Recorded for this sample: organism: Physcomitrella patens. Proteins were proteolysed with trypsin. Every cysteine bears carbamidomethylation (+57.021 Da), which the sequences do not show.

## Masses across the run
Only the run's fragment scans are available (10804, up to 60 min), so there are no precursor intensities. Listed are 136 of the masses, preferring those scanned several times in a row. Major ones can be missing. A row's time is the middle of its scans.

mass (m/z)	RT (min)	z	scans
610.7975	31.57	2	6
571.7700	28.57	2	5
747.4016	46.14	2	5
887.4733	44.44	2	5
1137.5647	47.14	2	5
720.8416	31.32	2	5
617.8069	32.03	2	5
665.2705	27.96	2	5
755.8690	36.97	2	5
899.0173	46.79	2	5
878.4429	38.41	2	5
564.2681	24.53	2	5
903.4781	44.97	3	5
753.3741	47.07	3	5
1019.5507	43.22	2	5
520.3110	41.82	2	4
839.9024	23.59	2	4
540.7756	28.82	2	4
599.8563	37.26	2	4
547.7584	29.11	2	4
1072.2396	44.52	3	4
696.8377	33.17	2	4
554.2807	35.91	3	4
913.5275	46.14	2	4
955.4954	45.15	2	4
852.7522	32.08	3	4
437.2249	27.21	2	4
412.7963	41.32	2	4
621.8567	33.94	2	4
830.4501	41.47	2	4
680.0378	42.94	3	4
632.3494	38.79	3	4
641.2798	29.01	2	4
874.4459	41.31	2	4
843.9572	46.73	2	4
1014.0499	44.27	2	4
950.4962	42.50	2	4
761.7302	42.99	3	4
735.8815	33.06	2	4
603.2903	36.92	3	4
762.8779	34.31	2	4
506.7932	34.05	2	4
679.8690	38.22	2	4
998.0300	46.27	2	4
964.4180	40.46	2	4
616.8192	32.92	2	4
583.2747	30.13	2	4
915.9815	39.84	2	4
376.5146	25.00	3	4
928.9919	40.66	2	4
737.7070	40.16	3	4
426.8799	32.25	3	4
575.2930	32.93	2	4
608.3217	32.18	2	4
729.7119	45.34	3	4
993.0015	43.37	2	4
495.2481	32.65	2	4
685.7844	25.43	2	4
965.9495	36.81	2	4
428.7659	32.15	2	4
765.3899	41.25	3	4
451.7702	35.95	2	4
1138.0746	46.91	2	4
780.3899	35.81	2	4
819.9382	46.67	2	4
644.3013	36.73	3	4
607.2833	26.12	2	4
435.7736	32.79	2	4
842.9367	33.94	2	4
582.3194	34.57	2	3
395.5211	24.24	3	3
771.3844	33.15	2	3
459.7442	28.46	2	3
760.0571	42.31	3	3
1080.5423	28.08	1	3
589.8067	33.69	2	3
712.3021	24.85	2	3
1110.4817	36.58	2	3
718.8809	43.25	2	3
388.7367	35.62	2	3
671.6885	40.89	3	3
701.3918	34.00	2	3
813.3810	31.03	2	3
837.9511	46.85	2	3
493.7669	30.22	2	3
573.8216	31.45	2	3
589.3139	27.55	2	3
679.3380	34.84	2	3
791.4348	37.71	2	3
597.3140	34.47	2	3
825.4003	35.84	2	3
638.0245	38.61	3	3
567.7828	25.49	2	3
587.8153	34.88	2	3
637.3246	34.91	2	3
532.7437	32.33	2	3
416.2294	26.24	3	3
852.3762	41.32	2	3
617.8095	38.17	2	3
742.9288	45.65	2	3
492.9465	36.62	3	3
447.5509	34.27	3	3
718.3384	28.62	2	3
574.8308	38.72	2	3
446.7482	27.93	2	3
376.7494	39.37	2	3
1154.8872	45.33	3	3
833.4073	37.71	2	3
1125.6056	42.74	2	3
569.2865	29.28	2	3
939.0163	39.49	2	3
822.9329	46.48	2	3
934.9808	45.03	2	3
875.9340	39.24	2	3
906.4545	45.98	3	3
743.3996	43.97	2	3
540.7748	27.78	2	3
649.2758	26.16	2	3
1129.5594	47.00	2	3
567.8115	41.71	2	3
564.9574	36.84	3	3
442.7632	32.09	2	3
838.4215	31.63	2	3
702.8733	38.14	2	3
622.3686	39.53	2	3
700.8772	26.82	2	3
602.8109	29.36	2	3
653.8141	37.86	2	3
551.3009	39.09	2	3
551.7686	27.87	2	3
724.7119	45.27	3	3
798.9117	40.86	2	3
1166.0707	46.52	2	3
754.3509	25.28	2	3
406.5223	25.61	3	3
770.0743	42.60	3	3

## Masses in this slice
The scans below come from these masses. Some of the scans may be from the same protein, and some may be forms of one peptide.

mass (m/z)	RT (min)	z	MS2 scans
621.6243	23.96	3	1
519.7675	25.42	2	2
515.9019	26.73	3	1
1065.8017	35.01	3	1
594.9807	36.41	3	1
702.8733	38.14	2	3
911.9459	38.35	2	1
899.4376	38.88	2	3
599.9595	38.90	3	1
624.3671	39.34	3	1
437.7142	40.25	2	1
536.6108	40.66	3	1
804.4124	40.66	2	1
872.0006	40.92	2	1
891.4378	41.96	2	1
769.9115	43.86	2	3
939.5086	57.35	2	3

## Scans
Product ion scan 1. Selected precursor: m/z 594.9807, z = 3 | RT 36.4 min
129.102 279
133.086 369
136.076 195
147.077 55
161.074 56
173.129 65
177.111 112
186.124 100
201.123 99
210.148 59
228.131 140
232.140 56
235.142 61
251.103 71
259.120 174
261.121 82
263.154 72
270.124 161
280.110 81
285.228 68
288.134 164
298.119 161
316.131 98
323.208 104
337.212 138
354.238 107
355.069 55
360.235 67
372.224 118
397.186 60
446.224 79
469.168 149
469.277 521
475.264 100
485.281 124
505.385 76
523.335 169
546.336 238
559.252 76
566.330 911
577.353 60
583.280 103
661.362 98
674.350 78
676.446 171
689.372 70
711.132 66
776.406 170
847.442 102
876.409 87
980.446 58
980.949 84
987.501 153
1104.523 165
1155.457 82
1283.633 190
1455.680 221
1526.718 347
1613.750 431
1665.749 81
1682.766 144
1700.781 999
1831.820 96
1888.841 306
Match: GKEPYVSDLDLPPPKQ
Confidence: very high
Fragment matches:
136.08	Y immonium
147.08	y(1)
186.12	b(2)
235.14	y(4)++
323.21	int PPK
372.22	y(3)
469.28	y(4)
566.33	y(5)
674.35	b(6)
876.41	b(8)
1104.52	b(10)

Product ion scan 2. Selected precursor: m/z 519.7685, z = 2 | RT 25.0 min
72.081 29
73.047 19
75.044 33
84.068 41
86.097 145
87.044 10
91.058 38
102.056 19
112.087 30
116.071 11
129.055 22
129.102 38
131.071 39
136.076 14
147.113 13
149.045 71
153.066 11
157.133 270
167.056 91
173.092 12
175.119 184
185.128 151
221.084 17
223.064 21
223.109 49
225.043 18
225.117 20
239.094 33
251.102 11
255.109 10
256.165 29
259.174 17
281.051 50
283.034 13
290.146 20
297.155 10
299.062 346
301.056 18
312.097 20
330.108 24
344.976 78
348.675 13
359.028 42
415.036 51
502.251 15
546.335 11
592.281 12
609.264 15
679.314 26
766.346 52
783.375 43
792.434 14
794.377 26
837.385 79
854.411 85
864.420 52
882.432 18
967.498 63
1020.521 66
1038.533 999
Match: ALASSYRDR
Confidence: very high
Fragment matches:
86.10	L/I immonium
112.09	R-NH3 immonium
136.08	Y immonium
157.13	a(2)
175.12	y(1)
185.13	b(2)
256.17	b(3)
290.15	y(2)
348.68	y(5)++
592.28	y(4)-NH3
679.31	y(5)-NH3
766.35	y(6)-NH3
783.38	y(6)
837.39	y(7)-NH3
854.41	y(7)
864.42	b(8)
967.50	y(8)
1038.53	parent

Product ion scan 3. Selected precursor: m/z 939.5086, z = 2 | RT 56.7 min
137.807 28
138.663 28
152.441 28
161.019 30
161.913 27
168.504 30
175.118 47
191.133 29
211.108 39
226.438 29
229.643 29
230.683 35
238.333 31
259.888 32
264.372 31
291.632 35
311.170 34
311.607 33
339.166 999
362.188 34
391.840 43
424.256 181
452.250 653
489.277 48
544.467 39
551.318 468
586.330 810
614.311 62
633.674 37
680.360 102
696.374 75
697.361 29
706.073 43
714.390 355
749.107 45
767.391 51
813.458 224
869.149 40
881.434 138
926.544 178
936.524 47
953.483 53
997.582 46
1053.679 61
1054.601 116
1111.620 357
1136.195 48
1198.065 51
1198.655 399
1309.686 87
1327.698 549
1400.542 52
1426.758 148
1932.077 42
Match: none found

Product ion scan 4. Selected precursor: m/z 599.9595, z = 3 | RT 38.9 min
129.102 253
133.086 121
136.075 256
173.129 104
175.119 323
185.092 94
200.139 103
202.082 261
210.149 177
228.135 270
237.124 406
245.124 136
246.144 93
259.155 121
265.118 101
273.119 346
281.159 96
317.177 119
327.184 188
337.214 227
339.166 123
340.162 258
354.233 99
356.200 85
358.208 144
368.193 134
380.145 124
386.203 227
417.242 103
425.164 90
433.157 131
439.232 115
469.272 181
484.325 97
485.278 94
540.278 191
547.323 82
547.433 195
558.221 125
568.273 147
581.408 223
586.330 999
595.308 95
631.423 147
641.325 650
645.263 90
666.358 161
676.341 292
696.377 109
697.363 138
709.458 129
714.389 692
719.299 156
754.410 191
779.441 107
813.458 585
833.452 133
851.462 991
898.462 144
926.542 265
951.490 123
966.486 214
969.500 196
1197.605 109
Match: TYDPQNIDPLTTYTR
Confidence: very high
Fragment matches:
136.08	Y immonium
175.12	y(1)
237.12	a(2)
265.12	b(2)
340.16	int PQN
380.15	b(3)
439.23	y(3)
540.28	y(4)
568.27	int PQNID
641.33	y(5)
719.30	b(6)
754.41	y(6)
833.45	y(7)-H2O
851.46	y(7)
966.49	y(8)

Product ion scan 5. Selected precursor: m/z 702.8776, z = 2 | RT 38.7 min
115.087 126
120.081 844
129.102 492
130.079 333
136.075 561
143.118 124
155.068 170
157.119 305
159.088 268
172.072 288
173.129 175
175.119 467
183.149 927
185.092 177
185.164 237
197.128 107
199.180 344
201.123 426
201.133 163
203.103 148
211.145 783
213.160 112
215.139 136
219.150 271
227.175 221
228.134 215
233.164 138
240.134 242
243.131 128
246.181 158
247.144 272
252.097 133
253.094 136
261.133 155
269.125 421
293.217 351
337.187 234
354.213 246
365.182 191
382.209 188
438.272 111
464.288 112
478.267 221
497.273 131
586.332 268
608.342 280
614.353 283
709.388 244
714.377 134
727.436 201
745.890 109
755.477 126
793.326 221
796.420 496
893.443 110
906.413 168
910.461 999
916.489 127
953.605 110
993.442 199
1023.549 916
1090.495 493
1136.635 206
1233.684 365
Match: GNPLLNSTGSFAVK
Confidence: very high
Fragment matches:
120.08	F immonium
129.10	y(1)-H2O
172.07	b(2)
246.18	y(2)
252.10	b(3)-NH3
269.13	b(3)
354.21	a(4)
365.18	b(4)-NH3
382.21	b(4)
438.27	int NPLL
464.29	y(4)
478.27	b(5)-NH3
608.34	y(6)
709.39	y(7)
796.42	y(8)
893.44	y(9)-NH3
910.46	y(9)
1023.55	y(10)
1136.64	y(11)
1233.68	y(12)

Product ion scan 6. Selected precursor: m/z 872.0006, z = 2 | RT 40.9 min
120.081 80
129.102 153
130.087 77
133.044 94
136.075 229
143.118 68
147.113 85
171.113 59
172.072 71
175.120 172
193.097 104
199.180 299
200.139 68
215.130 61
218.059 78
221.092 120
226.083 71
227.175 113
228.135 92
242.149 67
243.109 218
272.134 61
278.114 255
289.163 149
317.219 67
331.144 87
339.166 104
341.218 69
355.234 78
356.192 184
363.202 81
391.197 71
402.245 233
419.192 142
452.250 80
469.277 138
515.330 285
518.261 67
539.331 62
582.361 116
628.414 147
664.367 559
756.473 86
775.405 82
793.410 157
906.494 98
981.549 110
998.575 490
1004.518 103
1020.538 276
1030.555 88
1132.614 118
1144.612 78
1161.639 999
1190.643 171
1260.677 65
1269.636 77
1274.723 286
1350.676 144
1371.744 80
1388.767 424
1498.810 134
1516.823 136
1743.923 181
Match: LIQNLYQNQILLNR
Confidence: very high
Fragment matches:
136.08	Y immonium
175.12	y(1)
199.18	a(2)
200.14	int NL-CO
227.18	b(2)
228.14	int NL
242.15	int IQ
243.11	int QN
272.13	y(2)-NH3
289.16	y(2)
341.22	int LLN
355.23	b(3)
356.19	int IQN
391.20	int NLY
402.25	y(3)
452.25	b(4)-NH3
469.28	b(4)
515.33	y(4)
582.36	b(5)
628.41	y(5)
756.47	y(6)
981.55	y(8)-NH3
998.58	y(8)
1144.61	y(9)-NH3
1161.64	y(9)
1274.72	y(10)
1371.74	y(11)-NH3
1388.77	y(11)
1516.82	y(12)

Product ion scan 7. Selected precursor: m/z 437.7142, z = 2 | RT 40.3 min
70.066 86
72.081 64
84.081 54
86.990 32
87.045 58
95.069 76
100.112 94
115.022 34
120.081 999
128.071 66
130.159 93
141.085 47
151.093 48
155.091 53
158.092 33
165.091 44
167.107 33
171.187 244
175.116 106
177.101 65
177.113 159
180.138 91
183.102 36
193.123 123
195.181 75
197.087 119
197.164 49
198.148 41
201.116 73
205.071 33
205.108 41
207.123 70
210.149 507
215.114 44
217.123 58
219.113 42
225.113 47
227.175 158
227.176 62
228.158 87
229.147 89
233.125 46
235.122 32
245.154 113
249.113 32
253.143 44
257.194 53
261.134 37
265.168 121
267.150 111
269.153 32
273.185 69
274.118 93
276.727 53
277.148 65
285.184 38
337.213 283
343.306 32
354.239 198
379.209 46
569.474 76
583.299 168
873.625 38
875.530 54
Match: GSFFGFGR
Confidence: very low
Fragment matches:
120.08	F immonium
158.09	y(1)-NH3
175.12	y(1)
215.11	y(2)-NH3
274.12	b(3)-H2O
379.21	y(3)
583.30	y(5)

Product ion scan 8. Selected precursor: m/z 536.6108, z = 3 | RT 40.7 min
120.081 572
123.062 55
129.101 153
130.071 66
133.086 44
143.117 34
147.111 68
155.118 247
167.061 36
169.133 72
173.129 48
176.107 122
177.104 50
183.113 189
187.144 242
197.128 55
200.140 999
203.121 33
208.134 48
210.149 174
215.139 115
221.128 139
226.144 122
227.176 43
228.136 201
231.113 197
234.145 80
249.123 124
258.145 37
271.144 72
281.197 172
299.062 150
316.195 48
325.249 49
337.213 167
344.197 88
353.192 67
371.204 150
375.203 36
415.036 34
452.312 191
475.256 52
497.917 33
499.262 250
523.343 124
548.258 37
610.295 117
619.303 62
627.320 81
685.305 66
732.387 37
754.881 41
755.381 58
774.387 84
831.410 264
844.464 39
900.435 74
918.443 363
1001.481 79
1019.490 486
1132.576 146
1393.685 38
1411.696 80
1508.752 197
Match: NIFTLTSGFQGAHSK
Confidence: very high
Fragment matches:
120.08	F immonium
129.10	y(1)-H2O
147.11	y(1)
187.14	int TL-CO
197.13	int TL-H2O
200.14	a(2)
215.14	int TL
221.13	int FT-CO
228.14	b(2)
231.11	int FT-H2O
234.15	y(2)
249.12	int FT
353.19	y(3)-H2O
371.20	y(3)
375.20	b(3)
499.26	y(5)
610.30	y(6)-NH3
627.32	y(6)
774.39	y(7)
831.41	y(8)
900.44	y(9)-H2O
918.44	y(9)
1001.48	y(10)-H2O
1019.49	y(10)
1132.58	y(11)

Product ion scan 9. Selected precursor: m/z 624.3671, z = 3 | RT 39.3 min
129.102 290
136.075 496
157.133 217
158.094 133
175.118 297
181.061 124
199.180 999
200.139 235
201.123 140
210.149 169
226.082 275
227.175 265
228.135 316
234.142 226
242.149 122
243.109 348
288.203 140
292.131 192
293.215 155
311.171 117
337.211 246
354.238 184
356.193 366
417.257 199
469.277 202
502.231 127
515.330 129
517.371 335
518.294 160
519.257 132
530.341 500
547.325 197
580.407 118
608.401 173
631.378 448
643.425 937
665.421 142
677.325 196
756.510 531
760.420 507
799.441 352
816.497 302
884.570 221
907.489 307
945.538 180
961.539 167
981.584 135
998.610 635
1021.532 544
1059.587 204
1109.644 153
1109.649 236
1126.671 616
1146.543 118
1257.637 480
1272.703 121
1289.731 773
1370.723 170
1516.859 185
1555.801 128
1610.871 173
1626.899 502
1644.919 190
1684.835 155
Against scan 6, this peptide measures about 128.09 Da heavier. Recurring here: that scan's b(2) and b(4). Moved by the same mass: scan 6's y(2) to 417.26 (y(3) here), y(3) to 530.34 (y(4) here), y(4) to 643.43 (y(5) here), y(5) to 756.51 (y(6) here), y(6) to 884.57 (y(7) here).
Match: LIQNLYQNQILLNRK
Confidence: very high
Fragment matches:
129.10	y(1)-H2O
136.08	Y immonium
199.18	a(2)
227.18	b(2)
356.19	int IQN
417.26	y(3)
469.28	b(4)
519.26	int QNLY
530.34	y(4)
643.43	y(5)
756.51	y(6)
884.57	y(7)
981.58	y(8)-NH3
998.61	y(8)
1109.64	y(9)-NH3
1126.67	y(9)
1272.70	y(10)-NH3
1289.73	y(10)
1516.86	y(12)
1644.92	y(13)

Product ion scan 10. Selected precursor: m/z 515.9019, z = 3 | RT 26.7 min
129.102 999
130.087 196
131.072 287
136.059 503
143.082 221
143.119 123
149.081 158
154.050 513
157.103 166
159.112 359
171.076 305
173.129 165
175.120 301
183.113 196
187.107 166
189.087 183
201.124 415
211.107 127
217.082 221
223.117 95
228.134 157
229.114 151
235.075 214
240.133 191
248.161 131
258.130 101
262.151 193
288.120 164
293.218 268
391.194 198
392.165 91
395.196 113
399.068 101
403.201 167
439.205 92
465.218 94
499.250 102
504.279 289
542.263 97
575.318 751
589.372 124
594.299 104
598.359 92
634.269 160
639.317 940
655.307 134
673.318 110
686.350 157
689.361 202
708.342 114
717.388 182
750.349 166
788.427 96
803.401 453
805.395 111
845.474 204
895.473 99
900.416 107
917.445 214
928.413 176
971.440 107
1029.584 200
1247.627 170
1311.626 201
Match: SM(ox)SEAEKQPFM(ox)TK
Confidence: very high
Fragment matches:
129.10	y(1)-H2O
130.09	y(1)-NH3
171.08	b(2)-CH4SO
235.08	b(2)
248.16	y(2)
395.20	y(3)
542.26	y(4)
639.32	y(5)
750.35	y(6)-NH3
895.47	y(7)
1247.63	y(11)-CH4SO
1311.63	y(11)
Looks chimeric with: LNNNALESR, 2+, precursor 515.77. Ions: y(1) 175.12, b(2) 228.13, y(2) 262.15, y(3) 391.19, y(4) 504.28, y(5) 575.32, y(6) 689.36, y(7) 803.40, y(8) 917.45

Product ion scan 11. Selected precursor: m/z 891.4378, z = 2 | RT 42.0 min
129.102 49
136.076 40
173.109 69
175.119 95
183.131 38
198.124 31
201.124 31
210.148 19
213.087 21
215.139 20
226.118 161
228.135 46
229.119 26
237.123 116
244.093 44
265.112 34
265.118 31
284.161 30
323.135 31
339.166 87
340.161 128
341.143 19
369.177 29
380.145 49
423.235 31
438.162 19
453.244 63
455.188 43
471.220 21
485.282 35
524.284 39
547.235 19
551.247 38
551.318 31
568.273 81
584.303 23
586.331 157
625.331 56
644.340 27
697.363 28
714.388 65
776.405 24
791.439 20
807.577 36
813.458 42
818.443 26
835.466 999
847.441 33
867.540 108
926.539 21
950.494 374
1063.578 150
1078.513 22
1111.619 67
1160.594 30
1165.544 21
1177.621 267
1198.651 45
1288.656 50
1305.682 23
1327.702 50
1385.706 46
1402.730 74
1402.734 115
Match: TYDPQNIDPLTTFTR
Confidence: very high
Fragment matches:
136.08	Y immonium
175.12	y(1)
198.12	int PQ-CO
201.12	int ID-CO
213.09	int DP
215.14	int LT
226.12	int PQ
228.14	int NI
229.12	int ID
237.12	a(2)
265.12	b(2)
340.16	int PQN
380.15	b(3)
423.24	y(3)
453.24	int PQNI
455.19	int DPQN
471.22	int QNID
524.28	y(4)
568.27	int PQNID
625.33	y(5)
644.34	y(11)-H2O++
818.44	y(7)-NH3
835.47	y(7)
950.49	y(8)
1063.58	y(9)
1160.59	y(10)-NH3
1177.62	y(10)
1288.66	y(11)-NH3
1305.68	y(11)
1385.71	y(12)-NH3
1402.73	y(12)

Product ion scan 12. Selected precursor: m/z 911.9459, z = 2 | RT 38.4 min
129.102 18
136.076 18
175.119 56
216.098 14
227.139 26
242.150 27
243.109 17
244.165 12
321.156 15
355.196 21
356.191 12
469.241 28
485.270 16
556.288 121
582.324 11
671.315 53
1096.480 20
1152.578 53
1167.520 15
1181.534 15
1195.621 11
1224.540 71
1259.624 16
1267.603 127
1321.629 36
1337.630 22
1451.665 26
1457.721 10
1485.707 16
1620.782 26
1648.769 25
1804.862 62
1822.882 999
Match: (ac)-ALQNIGAGNRDDAFYR
Confidence: very high
Fragment matches:
136.08	Y immonium
175.12	y(1)
227.14	b(2)
242.15	int IGA
243.11	int AGN
321.16	y(2)-NH3
355.20	b(3)
356.19	int LQN
469.24	b(4)
556.29	y(4)
582.32	b(5)
671.32	y(5)
1096.48	y(9)-NH3
1152.58	b(11)
1167.52	y(10)-NH3
1224.54	y(11)-NH3
1267.60	b(12)
1337.63	y(12)-NH3
1451.67	y(13)-NH3
1457.72	a(14)
1485.71	b(14)
1620.78	a(15)
1648.77	b(15)
1822.88	parent

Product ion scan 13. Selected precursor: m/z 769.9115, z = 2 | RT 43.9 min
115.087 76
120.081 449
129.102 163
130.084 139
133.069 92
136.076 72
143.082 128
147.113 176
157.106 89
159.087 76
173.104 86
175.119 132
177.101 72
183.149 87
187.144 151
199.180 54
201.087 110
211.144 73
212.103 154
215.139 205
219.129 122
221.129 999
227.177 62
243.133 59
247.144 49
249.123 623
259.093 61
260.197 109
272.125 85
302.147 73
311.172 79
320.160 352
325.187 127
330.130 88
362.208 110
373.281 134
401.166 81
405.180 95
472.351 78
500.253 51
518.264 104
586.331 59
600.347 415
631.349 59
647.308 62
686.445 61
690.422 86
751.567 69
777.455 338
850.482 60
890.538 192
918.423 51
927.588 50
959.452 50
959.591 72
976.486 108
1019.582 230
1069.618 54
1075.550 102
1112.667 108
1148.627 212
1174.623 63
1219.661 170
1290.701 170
Match: TFAAEEISSMVLIK
Confidence: very high
Fragment matches:
115.09	int AA-CO
120.08	F immonium
129.10	y(1)-H2O
130.08	y(1)-NH3
143.08	int AA
147.11	y(1)
199.18	int LI-CO
201.09	int AE
215.14	int EI-CO
221.13	a(2)
227.18	int LI
243.13	int EI
249.12	b(2)
259.09	int EE
260.20	y(2)
272.13	int AAE
302.15	b(3)-H2O
320.16	b(3)
330.13	int AEE
373.28	y(3)
401.17	int AAEE
405.18	int SSMV
472.35	y(4)
690.42	y(6)
777.46	y(7)
890.54	y(8)
918.42	b(9)-H2O
1019.58	y(9)
1148.63	y(10)
1219.66	y(11)
1290.70	y(12)

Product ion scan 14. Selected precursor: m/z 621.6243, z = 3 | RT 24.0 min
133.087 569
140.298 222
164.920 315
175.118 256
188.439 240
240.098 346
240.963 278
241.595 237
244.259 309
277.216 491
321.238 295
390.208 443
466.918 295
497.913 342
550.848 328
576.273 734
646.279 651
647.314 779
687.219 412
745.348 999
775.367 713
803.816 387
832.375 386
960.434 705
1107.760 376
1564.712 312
Match: DSSRAEVSQQQAGESQR
Confidence: very high
Fragment matches:
175.12	y(1)
390.21	y(3)
576.27	y(5)
646.28	b(6)
647.31	y(6)
745.35	b(7)
775.37	y(7)
832.38	b(8)
960.43	b(9)

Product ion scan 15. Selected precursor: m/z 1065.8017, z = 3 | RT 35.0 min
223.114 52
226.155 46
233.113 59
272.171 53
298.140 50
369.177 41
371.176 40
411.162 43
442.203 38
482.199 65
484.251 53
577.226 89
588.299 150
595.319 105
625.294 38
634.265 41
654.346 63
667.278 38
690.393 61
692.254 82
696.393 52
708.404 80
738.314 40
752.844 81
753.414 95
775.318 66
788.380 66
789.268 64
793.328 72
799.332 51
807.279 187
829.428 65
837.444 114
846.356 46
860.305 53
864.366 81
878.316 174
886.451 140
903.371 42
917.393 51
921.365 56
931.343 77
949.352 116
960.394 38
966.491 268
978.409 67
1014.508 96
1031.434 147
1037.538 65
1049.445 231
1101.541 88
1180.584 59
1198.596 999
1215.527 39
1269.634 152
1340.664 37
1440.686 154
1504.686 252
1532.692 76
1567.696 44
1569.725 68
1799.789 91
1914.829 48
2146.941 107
Match: MYQGGAGGAAGGAPSYGGDDDAAPSGAGPKIEEVD
Confidence: high
Fragment matches:
226.16	int PK
233.11	y(2)
577.23	int PSYGGD
696.39	int PKIEEV
775.32	b(9)-H2O
793.33	b(9)
829.43	y(7)
846.36	b(10)-H2O
864.37	b(10)
886.45	y(8)
903.37	b(11)-H2O
960.39	b(12)-H2O
978.41	b(12)
1014.51	y(10)
1031.43	b(13)-H2O
1049.45	b(13)
1101.54	y(11)
1180.58	y(12)-H2O
1198.60	y(12)
1215.53	b(15)-H2O
1269.63	y(13)
1340.66	y(14)
1799.79	y(19)
2146.94	y(22)

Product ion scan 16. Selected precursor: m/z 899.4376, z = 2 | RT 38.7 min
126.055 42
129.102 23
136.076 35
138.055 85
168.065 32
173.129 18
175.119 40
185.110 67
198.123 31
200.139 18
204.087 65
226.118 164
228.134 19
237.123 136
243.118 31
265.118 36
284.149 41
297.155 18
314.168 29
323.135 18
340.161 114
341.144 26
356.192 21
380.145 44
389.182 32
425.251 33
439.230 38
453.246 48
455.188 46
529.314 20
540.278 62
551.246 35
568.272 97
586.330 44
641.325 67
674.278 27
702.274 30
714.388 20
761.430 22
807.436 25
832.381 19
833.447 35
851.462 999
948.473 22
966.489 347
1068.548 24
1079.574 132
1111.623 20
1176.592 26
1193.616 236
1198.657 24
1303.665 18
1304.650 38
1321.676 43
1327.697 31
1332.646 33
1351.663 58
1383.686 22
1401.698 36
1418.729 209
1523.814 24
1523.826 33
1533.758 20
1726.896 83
The same neutral mass as scan 4, in a different charge state and at about the same time. Shared peaks include that scan's b(2), b(3), y(1), y(3), y(4), y(5), y(7) and y(8).
Match: TYDPQNIDPLTTYTR
Confidence: very high
Fragment matches:
136.08	Y immonium
175.12	y(1)
198.12	int PQ-CO
200.14	int NI-CO
226.12	int PQ
228.13	int NI
237.12	a(2)
265.12	b(2)
340.16	int PQN
341.14	int DPQ
356.19	int QNI
380.15	b(3)
439.23	y(3)
453.25	int PQNI
455.19	int DPQN
540.28	y(4)
568.27	int PQNID
641.33	y(5)
702.27	b(6)-NH3
832.38	b(7)
833.45	y(7)-H2O
851.46	y(7)
948.47	y(8)-H2O
966.49	y(8)
1079.57	y(9)
1176.59	y(10)-NH3
1193.62	y(10)
1303.67	y(11)-H2O
1304.65	y(11)-NH3
1321.68	y(11)
1401.70	y(12)-NH3
1418.73	y(12)
1533.76	y(13)

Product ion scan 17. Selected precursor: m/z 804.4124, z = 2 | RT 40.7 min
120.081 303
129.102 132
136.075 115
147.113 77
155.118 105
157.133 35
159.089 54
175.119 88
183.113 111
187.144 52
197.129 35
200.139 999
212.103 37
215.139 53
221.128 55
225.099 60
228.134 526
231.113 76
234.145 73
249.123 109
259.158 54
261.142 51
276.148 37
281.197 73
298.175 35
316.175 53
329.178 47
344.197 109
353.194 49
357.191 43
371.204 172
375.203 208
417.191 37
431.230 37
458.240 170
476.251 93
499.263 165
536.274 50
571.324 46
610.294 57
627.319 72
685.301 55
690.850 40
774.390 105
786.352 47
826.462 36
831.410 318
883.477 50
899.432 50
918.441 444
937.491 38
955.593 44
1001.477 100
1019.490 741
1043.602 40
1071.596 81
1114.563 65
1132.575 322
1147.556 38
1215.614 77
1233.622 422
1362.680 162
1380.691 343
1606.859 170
The same neutral mass as scan 8, in a different charge state and at about the same time. Shared peaks include that scan's y(3), y(5), y(6), y(7), y(8), y(9), y(10) and y(11).
Match: NIFTLTSGFQGAHSK
Confidence: very high
Fragment matches:
120.08	F immonium
129.10	y(1)-H2O
147.11	y(1)
187.14	int TL-CO
197.13	int TL-H2O
200.14	a(2)
215.14	int TL
221.13	int FT-CO
225.10	int HS
228.13	b(2)
231.11	int FT-H2O
234.15	y(2)
249.12	int FT
353.19	y(3)-H2O
357.19	b(3)-H2O
371.20	y(3)
375.20	b(3)
458.24	b(4)-H2O
476.25	b(4)
499.26	y(5)
571.32	b(5)-H2O
610.29	y(6)-NH3
627.32	y(6)
690.85	y(13)++
774.39	y(7)
831.41	y(8)
918.44	y(9)
1001.48	y(10)-H2O
1019.49	y(10)
1114.56	y(11)-H2O
1132.58	y(11)
1215.61	y(12)-H2O
1233.62	y(12)
1362.68	y(13)-H2O
1380.69	y(13)

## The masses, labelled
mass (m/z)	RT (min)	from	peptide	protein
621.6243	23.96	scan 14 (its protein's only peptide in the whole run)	DSSRAEVSQQQAGESQR	BAT2 N-terminal domain-containing protein (A0A7I4DT17) (rests on one peptide)
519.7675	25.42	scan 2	ALASSYRDR	rpl20
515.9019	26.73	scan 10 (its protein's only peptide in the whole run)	SM(ox)SEAEKQPFM(ox)TK	HMG box domain-containing protein (A0A7I4B1C3) (rests on one peptide)
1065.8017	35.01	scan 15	MYQGGAGGAAGGAPSYGGDDDAAPSGAGPKIEEVD	Uncharacterized protein (A9TWR9)
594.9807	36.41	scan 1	GKEPYVSDLDLPPPKQ	LHC-related protein (A0A7I4A6J8)
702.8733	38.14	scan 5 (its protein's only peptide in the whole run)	GNPLLNSTGSFAVK	Cwf15/Cwc15 cell cycle control protein (A0A2K1KJS5) (rests on one peptide)
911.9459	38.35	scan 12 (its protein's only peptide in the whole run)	(ac)-ALQNIGAGNRDDAFYR	W2 domain-containing protein (A0A2K1KF63) (rests on one peptide)
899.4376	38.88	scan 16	TYDPQNIDPLTTYTR	LHC-related protein (A0A7I4A6J8)
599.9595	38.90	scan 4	TYDPQNIDPLTTYTR	LHC-related protein (A0A7I4A6J8)
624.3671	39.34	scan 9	LIQNLYQNQILLNRK	rpl20
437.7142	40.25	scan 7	GSFFGFGR (only a guess)	LHC-related protein (A0A7I4A6J8), if the peptide is right
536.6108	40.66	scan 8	NIFTLTSGFQGAHSK	rpl20
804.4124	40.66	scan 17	NIFTLTSGFQGAHSK	rpl20
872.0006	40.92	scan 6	LIQNLYQNQILLNR	rpl20
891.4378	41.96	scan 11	TYDPQNIDPLTTFTR	a variant or close relative of LHC-related protein (A0A7I4A6J8)
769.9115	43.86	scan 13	TFAAEEISSMVLIK	Uncharacterized protein (A9TWR9)
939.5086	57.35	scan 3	unknown	-

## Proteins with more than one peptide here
- Scans 1, 4, 11 and 16: 3 peptides of LHC-related protein (LOC112288898, A0A7I4A6J8, Physcomitrium patens) or of its close relatives. Scan 7 may belong here too.
- Scans 2, 6, 8, 9 and 17: 4 peptides of Large ribosomal subunit protein bL20c (rpl20, Q6YXM5, Physcomitrium patens). These scans cover residues 16-30, 42-50 and 79-93 of its 115 residues.
- Scans 13 and 15: 2 peptides of Uncharacterized protein (LOC112279602, A9TWR9, Physcomitrium patens). These scans cover residues 117-130 and 616-650 of its 650 residues.